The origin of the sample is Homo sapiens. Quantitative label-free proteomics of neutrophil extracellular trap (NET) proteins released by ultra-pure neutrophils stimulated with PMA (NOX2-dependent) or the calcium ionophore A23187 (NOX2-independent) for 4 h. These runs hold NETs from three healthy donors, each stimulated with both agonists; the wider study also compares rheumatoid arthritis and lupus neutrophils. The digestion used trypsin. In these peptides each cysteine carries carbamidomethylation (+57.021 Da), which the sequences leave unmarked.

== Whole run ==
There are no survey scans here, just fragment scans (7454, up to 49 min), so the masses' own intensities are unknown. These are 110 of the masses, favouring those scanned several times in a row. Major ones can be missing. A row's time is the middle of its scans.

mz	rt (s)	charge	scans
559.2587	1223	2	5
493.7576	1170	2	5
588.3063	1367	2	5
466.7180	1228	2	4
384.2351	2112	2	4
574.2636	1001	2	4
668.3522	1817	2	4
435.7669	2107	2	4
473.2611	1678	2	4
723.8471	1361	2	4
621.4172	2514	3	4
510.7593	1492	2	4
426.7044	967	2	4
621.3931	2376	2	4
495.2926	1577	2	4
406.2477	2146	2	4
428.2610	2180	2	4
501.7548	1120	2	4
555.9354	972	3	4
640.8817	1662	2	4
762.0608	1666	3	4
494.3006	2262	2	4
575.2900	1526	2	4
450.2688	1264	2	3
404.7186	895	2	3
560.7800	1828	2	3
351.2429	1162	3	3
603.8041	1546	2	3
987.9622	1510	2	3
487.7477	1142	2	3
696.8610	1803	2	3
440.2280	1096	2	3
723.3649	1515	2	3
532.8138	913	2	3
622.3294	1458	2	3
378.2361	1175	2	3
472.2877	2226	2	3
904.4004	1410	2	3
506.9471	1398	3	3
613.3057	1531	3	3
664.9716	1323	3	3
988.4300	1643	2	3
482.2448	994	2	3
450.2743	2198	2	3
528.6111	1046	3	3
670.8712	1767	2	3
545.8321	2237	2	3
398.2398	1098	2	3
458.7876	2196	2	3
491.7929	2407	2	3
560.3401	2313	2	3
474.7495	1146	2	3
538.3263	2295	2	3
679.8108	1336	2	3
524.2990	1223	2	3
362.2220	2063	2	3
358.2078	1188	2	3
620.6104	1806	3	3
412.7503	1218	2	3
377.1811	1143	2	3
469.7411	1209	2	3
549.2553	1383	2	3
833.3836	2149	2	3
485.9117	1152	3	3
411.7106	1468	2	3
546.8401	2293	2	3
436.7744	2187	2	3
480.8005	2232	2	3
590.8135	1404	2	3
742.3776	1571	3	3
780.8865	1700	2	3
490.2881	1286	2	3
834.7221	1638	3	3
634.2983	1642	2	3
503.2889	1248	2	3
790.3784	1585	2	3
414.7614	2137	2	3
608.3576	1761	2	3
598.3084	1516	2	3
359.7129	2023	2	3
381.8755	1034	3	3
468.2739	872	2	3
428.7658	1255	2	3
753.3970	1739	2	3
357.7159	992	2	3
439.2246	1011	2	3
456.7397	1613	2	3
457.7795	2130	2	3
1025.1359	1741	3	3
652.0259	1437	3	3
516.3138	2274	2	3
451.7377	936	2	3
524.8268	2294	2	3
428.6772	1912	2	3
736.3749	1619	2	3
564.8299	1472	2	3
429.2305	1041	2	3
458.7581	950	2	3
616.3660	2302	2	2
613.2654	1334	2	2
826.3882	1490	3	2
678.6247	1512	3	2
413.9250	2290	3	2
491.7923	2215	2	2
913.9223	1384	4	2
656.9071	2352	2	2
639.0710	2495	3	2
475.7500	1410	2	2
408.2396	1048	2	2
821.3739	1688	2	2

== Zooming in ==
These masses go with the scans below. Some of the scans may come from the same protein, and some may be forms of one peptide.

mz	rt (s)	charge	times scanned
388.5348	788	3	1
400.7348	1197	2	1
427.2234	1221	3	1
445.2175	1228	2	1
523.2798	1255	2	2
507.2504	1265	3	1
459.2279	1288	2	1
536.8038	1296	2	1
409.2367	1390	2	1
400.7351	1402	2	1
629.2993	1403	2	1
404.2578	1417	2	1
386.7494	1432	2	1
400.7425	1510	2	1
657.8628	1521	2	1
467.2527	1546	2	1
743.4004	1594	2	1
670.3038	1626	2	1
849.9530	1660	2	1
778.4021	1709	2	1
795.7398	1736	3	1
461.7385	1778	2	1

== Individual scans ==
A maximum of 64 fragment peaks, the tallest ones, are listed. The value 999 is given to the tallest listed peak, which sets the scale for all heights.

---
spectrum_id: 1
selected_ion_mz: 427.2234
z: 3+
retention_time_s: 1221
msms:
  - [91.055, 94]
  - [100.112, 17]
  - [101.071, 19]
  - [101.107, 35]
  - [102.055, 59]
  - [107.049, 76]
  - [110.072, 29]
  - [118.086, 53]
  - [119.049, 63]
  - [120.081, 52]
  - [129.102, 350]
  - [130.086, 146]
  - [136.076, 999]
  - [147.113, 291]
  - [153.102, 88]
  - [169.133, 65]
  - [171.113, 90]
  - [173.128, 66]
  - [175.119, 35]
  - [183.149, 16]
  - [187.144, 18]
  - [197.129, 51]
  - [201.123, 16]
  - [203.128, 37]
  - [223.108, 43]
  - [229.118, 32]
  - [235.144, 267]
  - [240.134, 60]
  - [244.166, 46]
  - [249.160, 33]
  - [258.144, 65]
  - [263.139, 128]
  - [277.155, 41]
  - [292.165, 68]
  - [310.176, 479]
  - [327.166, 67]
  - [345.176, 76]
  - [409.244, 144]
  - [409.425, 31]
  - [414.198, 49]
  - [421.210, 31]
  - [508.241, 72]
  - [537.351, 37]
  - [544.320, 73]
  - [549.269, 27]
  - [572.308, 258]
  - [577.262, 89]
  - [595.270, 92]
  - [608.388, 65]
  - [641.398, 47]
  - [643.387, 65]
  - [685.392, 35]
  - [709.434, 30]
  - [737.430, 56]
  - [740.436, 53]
Proposed peptides:
* KESYSIYVYK (prob. 99%)
Protein: Histone H2B type 1-J (H2BC11, P06899) (or a close relative)
What each peak is: 101.11 a1 | 102.06 E immonium | 129.10 y1-H2O | 130.09 y1-NH3 | 136.08 Y immonium | 147.11 y1 | 173.13 internal SI-CO | 201.12 internal SI | 235.14 internal YV-CO | 240.13 b2-H2O | 249.16 internal IY-CO | 258.14 b2 | 263.14 internal YV | 277.16 internal IY | 292.17 y2-H2O | 310.18 y2 | 327.17 b3-H2O | 345.18 b3 | 409.24 y3 | 508.24 b4 | 572.31 y4 | 577.26 b5-H2O | 595.27 b5 | 685.39 y5

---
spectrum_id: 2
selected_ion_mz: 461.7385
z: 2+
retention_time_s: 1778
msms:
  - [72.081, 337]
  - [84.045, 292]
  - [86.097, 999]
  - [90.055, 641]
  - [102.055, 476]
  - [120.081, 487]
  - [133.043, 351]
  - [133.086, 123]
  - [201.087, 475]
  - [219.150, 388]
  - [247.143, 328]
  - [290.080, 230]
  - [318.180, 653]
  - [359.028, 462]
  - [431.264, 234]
Proposed peptides:
* FVALICEA (prob. 98%)
Protein: Coronin-1A (CORO1A, P31146)
What each peak is: 72.08 V immonium | 84.05 E-H2O immonium | 86.10 L/I immonium | 90.06 y1 | 102.06 E immonium | 120.08 F immonium | 133.04 C(cam) immonium | 201.09 y2-H2O | 219.15 a2 | 247.14 b2 | 290.08 internal CE | 318.18 b3 | 431.26 b4

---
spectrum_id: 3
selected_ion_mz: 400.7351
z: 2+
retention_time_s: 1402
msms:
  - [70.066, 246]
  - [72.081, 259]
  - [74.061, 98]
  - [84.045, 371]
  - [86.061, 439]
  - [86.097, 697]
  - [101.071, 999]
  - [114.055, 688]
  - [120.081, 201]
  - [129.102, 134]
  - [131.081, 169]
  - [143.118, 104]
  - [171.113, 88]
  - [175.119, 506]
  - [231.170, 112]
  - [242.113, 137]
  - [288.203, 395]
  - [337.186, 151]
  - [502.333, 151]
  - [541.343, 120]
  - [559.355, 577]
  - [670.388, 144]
Proposed peptides:
* (+42.01)-AQGTLIR (prob. 99%)
Protein: Protein-arginine deiminase type-4 (PADI4, Q9UM07)
What each peak is: 74.06 T immonium | 84.05 Q-NH3 immonium | 86.06 a1 | 86.10 L/I immonium | 101.07 Q immonium | 114.06 b1 | 175.12 y1 | 242.11 b2 | 288.20 y2 | 502.33 y4 | 541.34 y5-H2O | 559.36 y5 | 670.39 y6-NH3

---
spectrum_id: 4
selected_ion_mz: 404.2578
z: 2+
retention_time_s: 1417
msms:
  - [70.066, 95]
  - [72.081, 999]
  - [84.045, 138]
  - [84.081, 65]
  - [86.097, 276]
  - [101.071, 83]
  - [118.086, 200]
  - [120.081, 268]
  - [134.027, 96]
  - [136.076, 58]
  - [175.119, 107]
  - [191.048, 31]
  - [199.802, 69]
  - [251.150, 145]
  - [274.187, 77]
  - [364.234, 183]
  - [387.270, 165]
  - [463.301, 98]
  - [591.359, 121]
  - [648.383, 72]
Proposed peptides:
* LHIVQVV (prob. 98%)
Protein: Chloride intracellular channel protein 1 (CLIC1, O00299)
What each peak is: 72.08 V immonium | 84.05 Q-NH3 immonium | 86.10 L/I immonium | 101.07 Q immonium | 118.09 y1 | 251.15 b2 | 364.23 b3 | 463.30 b4 | 591.36 b5

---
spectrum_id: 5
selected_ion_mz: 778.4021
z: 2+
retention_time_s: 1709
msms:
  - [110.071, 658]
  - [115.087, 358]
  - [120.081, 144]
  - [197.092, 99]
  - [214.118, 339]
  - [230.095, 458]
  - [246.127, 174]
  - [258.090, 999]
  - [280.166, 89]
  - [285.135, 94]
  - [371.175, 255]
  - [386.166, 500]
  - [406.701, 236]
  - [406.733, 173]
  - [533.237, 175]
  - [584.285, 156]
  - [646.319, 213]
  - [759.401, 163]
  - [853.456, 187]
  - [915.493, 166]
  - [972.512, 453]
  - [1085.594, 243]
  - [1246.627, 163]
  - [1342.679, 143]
Proposed peptides:
* VNPCIGGVILFHET (prob. 99%)
Protein: Fructose-bisphosphate aldolase A (ALDOA, P04075)
What each peak is: 110.07 H immonium | 120.08 F immonium | 197.09 b2-NH3 | 214.12 b2 | 230.10 internal PC-CO | 258.09 internal PC | 285.14 internal FH | 371.18 internal PCI | 386.17 y3 | 533.24 y4 | 584.29 b5 | 646.32 y5 | 759.40 y6 | 915.49 y8 | 972.51 y9 | 1085.59 y10 | 1342.68 y12

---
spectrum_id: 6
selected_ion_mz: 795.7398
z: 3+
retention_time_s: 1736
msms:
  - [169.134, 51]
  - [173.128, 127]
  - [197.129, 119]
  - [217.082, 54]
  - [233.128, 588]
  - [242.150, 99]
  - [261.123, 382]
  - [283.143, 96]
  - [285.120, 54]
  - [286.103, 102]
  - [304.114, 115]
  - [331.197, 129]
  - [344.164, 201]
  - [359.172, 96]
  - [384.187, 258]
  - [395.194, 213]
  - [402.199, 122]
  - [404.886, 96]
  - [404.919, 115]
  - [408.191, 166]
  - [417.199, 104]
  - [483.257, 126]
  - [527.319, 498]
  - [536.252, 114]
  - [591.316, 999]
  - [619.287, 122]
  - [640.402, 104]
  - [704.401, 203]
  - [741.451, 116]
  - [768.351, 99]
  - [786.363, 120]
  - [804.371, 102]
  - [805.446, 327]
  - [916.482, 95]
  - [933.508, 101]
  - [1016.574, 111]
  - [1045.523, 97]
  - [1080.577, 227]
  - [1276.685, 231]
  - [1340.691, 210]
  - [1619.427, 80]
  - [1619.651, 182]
Proposed peptides:
* VTNSVSSELQPYFQTLPVM(+15.99)TK (prob. 90%)
Protein: Bactericidal permeability-increasing protein (BPI, P17213)
What each peak is: 169.13 internal PV-CO | 173.13 a2 | 197.13 internal PV | 217.08 internal SE | 233.13 internal PY-CO | 242.15 internal LQ | 261.12 internal PY | 286.10 internal SSE-H2O | 304.11 internal SSE | 331.20 y3-CH4SO | 344.16 internal PVM(+15.99) | 384.19 b4-H2O | 395.19 y3 | 402.20 b4 | 408.19 internal PYF | 417.20 internal SSEL | 483.26 b5-H2O | 527.32 y5-CH4SO | 536.25 internal QPYF | 591.32 y5 | 640.40 y6-CH4SO | 704.40 y6 | 741.45 y7-CH4SO | 786.36 b8-H2O | 804.37 b8 | 805.45 y7 | 916.48 y8-NH3 | 933.51 y8 | 1016.57 y9-CH4SO | 1045.52 b10 | 1080.58 y9 | 1276.69 y11-CH4SO | 1340.69 y11

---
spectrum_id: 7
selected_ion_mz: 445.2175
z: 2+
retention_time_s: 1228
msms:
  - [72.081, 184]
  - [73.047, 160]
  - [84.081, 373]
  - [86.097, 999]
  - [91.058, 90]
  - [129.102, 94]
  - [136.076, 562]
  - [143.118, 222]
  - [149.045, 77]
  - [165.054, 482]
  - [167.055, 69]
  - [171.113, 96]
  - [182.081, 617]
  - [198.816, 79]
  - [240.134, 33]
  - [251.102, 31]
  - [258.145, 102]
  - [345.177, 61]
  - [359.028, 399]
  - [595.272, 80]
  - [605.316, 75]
Compared with scan 1, this peptide measures about 390.23 Da lighter. The peaks in common include that scan's b2, b3 and b5. Shifted by that mass: scan 1's y4 to 182.08 (y1 here).
Proposed peptides:
* KESYSIY (prob. 98%)
Protein: Histone H2B type 1-J (H2BC11, P06899) (or a close relative)
What each peak is: 84.08 K-NH3 immonium | 86.10 L/I immonium | 136.08 Y immonium | 182.08 y1 | 240.13 b2-H2O | 251.10 internal SY | 258.15 b2 | 345.18 b3 | 595.27 b5

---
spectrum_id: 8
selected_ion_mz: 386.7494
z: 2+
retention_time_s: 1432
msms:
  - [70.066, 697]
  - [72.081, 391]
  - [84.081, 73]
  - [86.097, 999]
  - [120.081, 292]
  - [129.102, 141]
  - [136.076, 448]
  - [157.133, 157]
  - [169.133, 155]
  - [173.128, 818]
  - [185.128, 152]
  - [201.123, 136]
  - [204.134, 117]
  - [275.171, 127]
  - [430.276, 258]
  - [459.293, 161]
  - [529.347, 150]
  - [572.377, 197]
Proposed peptides:
* SLLALAGK (prob. 99%)
Protein: Calponin-2 (CNN2, Q99439)
What each peak is: 84.08 K-NH3 immonium | 86.10 L/I immonium | 129.10 y1-H2O | 157.13 internal LA-CO | 173.13 a2 | 185.13 internal LA | 201.12 b2 | 204.13 y2 | 275.17 y3 | 459.29 y5 | 572.38 y6

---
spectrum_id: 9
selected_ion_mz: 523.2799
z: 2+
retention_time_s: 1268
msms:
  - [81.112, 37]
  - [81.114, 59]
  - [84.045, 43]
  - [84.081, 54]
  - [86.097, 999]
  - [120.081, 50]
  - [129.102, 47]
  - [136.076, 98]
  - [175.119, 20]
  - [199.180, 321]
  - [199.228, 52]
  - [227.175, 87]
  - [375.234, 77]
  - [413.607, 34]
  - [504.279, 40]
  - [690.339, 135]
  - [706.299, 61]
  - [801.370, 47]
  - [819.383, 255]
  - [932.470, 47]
Proposed peptides:
* LLEGEESRI (prob. 99%)
Protein: Vimentin (VIM, P08670) (or a close relative)
What each peak is: 84.05 E-H2O immonium | 86.10 L/I immonium | 199.18 a2 | 227.18 b2 | 375.23 y3 | 504.28 y4 | 690.34 y6 | 801.37 y7-H2O | 819.38 y7 | 932.47 y8

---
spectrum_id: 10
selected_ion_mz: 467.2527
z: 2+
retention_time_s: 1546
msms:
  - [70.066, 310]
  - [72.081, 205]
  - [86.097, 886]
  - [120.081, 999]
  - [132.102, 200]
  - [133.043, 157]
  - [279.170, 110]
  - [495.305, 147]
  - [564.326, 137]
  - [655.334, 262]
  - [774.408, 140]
Proposed peptides:
* GRPLACFL (prob. 75%)
Protein: Galectin-10 (CLC, Q05315), if the peptide is right
What each peak is: 70.07 P immonium | 86.10 L/I immonium | 120.08 F immonium | 132.10 y1 | 133.04 C(cam) immonium | 279.17 y2 | 495.31 b5 | 655.33 b6

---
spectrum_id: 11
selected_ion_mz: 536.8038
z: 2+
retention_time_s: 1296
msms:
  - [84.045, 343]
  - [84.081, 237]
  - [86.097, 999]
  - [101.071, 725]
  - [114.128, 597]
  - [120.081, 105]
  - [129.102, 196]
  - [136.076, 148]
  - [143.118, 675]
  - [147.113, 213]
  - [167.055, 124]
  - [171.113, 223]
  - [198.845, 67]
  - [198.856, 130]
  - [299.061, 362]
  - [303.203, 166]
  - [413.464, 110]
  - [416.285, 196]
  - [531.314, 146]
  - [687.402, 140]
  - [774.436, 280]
Proposed peptides:
* GLQSGVDIGVK (prob. 99%)
Protein: Calponin-2 (CNN2, Q99439)
What each peak is: 84.05 Q-NH3 immonium | 84.08 K-NH3 immonium | 86.10 L/I immonium | 101.07 Q immonium | 129.10 y1-H2O | 143.12 a2 | 147.11 y1 | 171.11 b2 | 303.20 y3 | 416.29 y4 | 531.31 y5 | 687.40 y7 | 774.44 y8

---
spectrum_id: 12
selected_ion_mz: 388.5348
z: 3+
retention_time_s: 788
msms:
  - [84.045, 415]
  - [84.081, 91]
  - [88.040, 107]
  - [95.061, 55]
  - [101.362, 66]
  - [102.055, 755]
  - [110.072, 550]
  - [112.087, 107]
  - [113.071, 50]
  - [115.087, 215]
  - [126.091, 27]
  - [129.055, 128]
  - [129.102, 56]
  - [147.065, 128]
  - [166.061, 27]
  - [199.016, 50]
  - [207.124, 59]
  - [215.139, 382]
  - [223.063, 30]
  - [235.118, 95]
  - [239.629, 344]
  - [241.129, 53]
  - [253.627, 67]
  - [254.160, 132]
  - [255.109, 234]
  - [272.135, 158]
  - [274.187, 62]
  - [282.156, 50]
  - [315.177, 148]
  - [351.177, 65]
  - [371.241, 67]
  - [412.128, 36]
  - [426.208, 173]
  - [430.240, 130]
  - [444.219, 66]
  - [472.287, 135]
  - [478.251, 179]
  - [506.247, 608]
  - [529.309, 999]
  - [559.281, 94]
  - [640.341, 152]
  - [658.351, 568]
Proposed peptides:
* DRPHEGTRPV (prob. 99%)
Protein: Coronin-1A (CORO1A, P31146)
What each peak is: 84.05 E-H2O immonium | 88.04 a1 | 102.06 E immonium | 110.07 H immonium | 112.09 R-NH3 immonium | 207.12 internal PH-CO | 215.14 y2 | 235.12 internal PH | 253.63 b4++ | 254.16 internal RP | 255.11 b2-NH3 | 272.14 b2 | 315.18 internal GTR | 351.18 b3-H2O | 371.24 y3 | 444.22 internal EGTR | 472.29 y4 | 478.25 a4 | 506.25 b4 | 529.31 y5 | 640.34 y6-H2O | 658.35 y6

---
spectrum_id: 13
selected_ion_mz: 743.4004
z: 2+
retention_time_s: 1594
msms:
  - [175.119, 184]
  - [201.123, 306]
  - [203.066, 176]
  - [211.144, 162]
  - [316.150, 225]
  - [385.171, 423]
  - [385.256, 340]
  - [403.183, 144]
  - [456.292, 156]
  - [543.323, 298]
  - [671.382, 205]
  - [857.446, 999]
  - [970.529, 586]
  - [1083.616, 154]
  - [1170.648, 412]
Proposed peptides:
* SDISLLDAQSAPLR (prob. 99%)
Protein: Beta-lactoglobulin (LGB, P02754, Bos taurus), a common contaminant
What each peak is: 175.12 y1 | 201.12 internal IS | 203.07 b2 | 211.14 internal PL | 316.15 b3 | 385.17 b4-H2O | 385.26 y3 | 403.18 b4 | 456.29 y4 | 543.32 y5 | 671.38 y6 | 857.45 y8 | 970.53 y9 | 1083.62 y10 | 1170.65 y11

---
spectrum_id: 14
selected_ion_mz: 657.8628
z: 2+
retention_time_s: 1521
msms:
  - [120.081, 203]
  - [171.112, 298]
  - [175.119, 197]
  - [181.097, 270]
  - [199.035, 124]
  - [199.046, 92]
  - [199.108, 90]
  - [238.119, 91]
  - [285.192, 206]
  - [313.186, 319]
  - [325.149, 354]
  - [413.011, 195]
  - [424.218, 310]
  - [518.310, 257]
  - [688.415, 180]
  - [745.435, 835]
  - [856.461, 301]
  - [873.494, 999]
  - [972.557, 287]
Proposed peptides:
* SGPTVQGGLPVFR (prob. 99%)
Protein: Phospholipase B-like 1 (PLBD1, Q6P4A8)
What each peak is: 120.08 F immonium | 171.11 internal GL | 175.12 y1 | 181.10 internal PT-H2O | 199.11 internal PT | 325.15 b4-H2O | 424.22 b5-H2O | 518.31 y4 | 688.42 y6 | 745.44 y7 | 856.46 y8-NH3 | 873.49 y8 | 972.56 y9

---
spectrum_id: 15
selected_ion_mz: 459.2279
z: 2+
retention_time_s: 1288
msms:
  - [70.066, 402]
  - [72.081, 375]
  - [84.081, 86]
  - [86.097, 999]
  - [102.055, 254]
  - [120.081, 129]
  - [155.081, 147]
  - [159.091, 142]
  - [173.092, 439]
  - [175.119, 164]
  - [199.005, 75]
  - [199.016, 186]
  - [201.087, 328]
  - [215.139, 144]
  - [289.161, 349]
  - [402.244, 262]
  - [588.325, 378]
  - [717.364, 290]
Proposed peptides:
* AEEWLGGR (prob. 99%)
Protein: Coronin-1A (CORO1A, P31146)
What each peak is: 86.10 L/I immonium | 102.06 E immonium | 159.09 W immonium | 173.09 a2 | 175.12 y1 | 201.09 b2 | 289.16 y3 | 402.24 y4 | 588.33 y5 | 717.36 y6

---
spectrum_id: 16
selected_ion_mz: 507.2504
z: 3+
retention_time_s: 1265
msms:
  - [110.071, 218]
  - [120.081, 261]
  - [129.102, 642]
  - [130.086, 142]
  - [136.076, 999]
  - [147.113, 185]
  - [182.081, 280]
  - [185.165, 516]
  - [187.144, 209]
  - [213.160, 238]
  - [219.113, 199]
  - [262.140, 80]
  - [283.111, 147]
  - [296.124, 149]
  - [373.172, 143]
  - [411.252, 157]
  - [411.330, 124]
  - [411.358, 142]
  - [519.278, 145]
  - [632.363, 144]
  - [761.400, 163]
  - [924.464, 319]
Proposed peptides:
* M(+15.99)YATIYELKEDK (prob. 99%)
Protein: Neutrophil gelatinase-associated lipocalin (LCN2, P80188)
What each peak is: 129.10 y1-H2O | 130.09 y1-NH3 | 136.08 Y immonium | 147.11 y1 | 262.14 y2 | 283.11 a2 | 373.17 y3-H2O | 519.28 y4 | 632.36 y5 | 761.40 y6 | 924.46 y7

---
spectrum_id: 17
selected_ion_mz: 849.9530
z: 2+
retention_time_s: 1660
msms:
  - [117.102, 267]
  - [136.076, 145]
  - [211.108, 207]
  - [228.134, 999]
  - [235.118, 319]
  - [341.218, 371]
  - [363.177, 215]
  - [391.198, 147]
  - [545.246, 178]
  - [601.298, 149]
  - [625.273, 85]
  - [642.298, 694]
Proposed peptides:
* VQLYNVVLQPHQNF (prob. 90%)
Protein: Bactericidal permeability-increasing protein (BPI, P17213)
What each peak is: 136.08 Y immonium | 211.11 b2-NH3 | 228.13 b2 | 235.12 internal PH | 341.22 b3 | 363.18 internal QPH | 391.20 internal LYN | 545.25 y4 | 601.30 b5-NH3 | 625.27 y5-NH3 | 642.30 y5

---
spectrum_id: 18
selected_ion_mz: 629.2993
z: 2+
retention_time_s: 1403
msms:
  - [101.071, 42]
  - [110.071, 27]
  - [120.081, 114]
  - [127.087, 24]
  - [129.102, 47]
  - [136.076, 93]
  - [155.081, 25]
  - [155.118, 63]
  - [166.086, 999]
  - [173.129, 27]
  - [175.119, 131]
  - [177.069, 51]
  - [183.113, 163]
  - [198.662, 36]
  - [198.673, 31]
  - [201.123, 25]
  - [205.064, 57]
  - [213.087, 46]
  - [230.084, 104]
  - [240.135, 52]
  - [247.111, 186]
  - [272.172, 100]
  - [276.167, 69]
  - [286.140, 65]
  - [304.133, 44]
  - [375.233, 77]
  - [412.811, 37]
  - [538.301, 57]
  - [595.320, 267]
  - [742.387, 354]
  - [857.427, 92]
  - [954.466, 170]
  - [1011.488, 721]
Proposed peptides:
* VM(+15.99)GPDFGYVTR (prob. 99%)
Protein: Protein-arginine deiminase type-4 (PADI4, Q9UM07)
What each peak is: 120.08 F immonium | 127.09 internal GP-CO | 136.08 Y immonium | 155.08 internal GP | 173.13 internal VT-CO | 175.12 y1 | 177.07 internal M(+15.99)G-CO | 183.11 b2-CH4SO | 201.12 internal VT | 205.06 internal M(+15.99)G | 213.09 internal PD | 240.14 b3-CH4SO | 247.11 b2 | 276.17 y2 | 304.13 b3 | 375.23 y3 | 538.30 y4 | 595.32 y5 | 742.39 y6 | 954.47 y8 | 1011.49 y9

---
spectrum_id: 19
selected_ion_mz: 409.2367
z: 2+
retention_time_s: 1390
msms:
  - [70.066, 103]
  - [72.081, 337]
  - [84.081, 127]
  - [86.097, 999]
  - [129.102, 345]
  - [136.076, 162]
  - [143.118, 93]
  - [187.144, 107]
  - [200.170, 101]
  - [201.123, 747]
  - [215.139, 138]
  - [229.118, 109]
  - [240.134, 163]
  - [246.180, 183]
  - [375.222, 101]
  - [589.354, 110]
Proposed peptides:
* DLTIEKV (prob. 90%)
Protein: Leukotriene A-4 hydrolase (LTA4H, P09960)
What each peak is: 72.08 V immonium | 84.08 K-NH3 immonium | 86.10 L/I immonium | 187.14 internal LT-CO | 201.12 a2 | 215.14 internal LT | 229.12 b2 | 246.18 y2 | 375.22 y3 | 589.35 y5

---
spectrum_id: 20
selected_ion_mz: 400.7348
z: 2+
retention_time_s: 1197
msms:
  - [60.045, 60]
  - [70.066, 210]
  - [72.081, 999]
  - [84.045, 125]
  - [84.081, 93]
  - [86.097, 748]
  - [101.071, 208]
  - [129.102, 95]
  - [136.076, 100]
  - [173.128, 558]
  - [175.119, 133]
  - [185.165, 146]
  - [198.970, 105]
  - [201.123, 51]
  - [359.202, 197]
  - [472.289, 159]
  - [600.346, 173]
Proposed peptides:
* SLQLPSR (prob. 95%)
Protein: Complement C3 (C3, P01024)
What each peak is: 60.05 a1 | 70.07 P immonium | 84.05 Q-NH3 immonium | 86.10 L/I immonium | 101.07 Q immonium | 173.13 a2 | 175.12 y1 | 201.12 b2 | 359.20 y3 | 472.29 y4 | 600.35 y5

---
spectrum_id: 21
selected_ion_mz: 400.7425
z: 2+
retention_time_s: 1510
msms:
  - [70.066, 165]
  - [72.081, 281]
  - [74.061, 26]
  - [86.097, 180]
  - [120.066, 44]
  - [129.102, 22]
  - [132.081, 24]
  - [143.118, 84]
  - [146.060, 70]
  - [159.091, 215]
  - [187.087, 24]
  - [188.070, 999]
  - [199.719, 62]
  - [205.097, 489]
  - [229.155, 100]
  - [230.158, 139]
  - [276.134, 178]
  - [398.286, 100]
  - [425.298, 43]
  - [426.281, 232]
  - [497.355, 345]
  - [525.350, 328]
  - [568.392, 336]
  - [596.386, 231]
Proposed peptides:
* RVGIVAW (prob. 90%)
Protein: Coronin-1A (CORO1A, P31146) (or a close relative)
What each peak is: 72.08 V immonium | 86.10 L/I immonium | 159.09 W immonium | 187.09 y1-H2O | 205.10 y1 | 276.13 y2 | 398.29 a4 | 426.28 b4 | 497.36 a5 | 525.35 b5 | 568.39 a6 | 596.39 b6

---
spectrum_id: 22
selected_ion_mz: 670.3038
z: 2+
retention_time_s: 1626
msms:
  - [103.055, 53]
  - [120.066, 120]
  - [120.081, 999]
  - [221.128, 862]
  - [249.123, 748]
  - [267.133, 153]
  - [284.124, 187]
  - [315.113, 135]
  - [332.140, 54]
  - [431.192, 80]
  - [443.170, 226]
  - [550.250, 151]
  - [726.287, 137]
Proposed peptides:
* TFVPGCQPGEFT (prob. 80%)
Protein: Neutrophil gelatinase-associated lipocalin (LCN2, P80188), if the peptide is right
What each peak is: 120.07 y1 | 120.08 F immonium | 221.13 a2 | 249.12 b2 | 267.13 y2 | 284.12 internal PGE | 315.11 internal PGC | 431.19 internal PGEF | 443.17 internal PGCQ | 550.25 y5

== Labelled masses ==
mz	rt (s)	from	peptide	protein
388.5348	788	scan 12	DRPHEGTRPV	CORO1A
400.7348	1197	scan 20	SLQLPSR	C3
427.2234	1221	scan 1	KESYSIYVYK	H2BC11 (or a close relative)
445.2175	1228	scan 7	KESYSIY	H2BC11 (or a close relative)
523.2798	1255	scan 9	LLEGEESRI	VIM (or a close relative)
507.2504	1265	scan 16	M(+15.99)YATIYELKEDK	LCN2
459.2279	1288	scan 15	AEEWLGGR	CORO1A
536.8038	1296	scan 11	GLQSGVDIGVK	CNN2
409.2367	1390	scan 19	DLTIEKV	LTA4H
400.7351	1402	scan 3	(+42.01)-AQGTLIR	PADI4
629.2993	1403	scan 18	VM(+15.99)GPDFGYVTR	PADI4
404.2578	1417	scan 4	LHIVQVV	CLIC1
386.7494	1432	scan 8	SLLALAGK	CNN2
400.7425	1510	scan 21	RVGIVAW	CORO1A (or a close relative)
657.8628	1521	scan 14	SGPTVQGGLPVFR	PLBD1
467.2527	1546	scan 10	GRPLACFL (uncertain)	CLC, if the peptide is right
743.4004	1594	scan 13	SDISLLDAQSAPLR	LGB of Bos taurus, a contaminant
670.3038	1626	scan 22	TFVPGCQPGEFT (uncertain)	LCN2, if the peptide is right
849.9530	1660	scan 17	VQLYNVVLQPHQNF	BPI
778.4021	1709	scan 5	VNPCIGGVILFHET	ALDOA
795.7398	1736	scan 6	VTNSVSSELQPYFQTLPVM(+15.99)TK	BPI
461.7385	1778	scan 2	FVALICEA	CORO1A

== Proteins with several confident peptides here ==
- Scans 1 and 7: 2 peptides of Histone H2B type 1-J (H2BC11, P06899). These scans cover residues 35-44 of its 126 residues. Each could also come from a close relative.
- Scans 2, 12, 15 and 21: 4 peptides of Coronin-1A (CORO1A, P31146). These scans cover residues 46-53, 133-139, 215-224 and 376-383 of its 461 residues. 1 of the peptides could also come from a close relative.
- Scans 3 and 18: 2 peptides of Protein-arginine deiminase type-4 (PADI4, Q9UM07). These scans cover residues 2-8 and 384-394 of its 663 residues.
- Scans 6 and 17: 2 peptides of Bactericidal permeability-increasing protein (BPI, P17213). These scans cover residues 209-229 and 464-477 of its 487 residues.
- Scans 8 and 11: 2 peptides of Calponin-2 (CNN2, Q99439). These scans cover residues 123-130 and 135-145 of its 309 residues.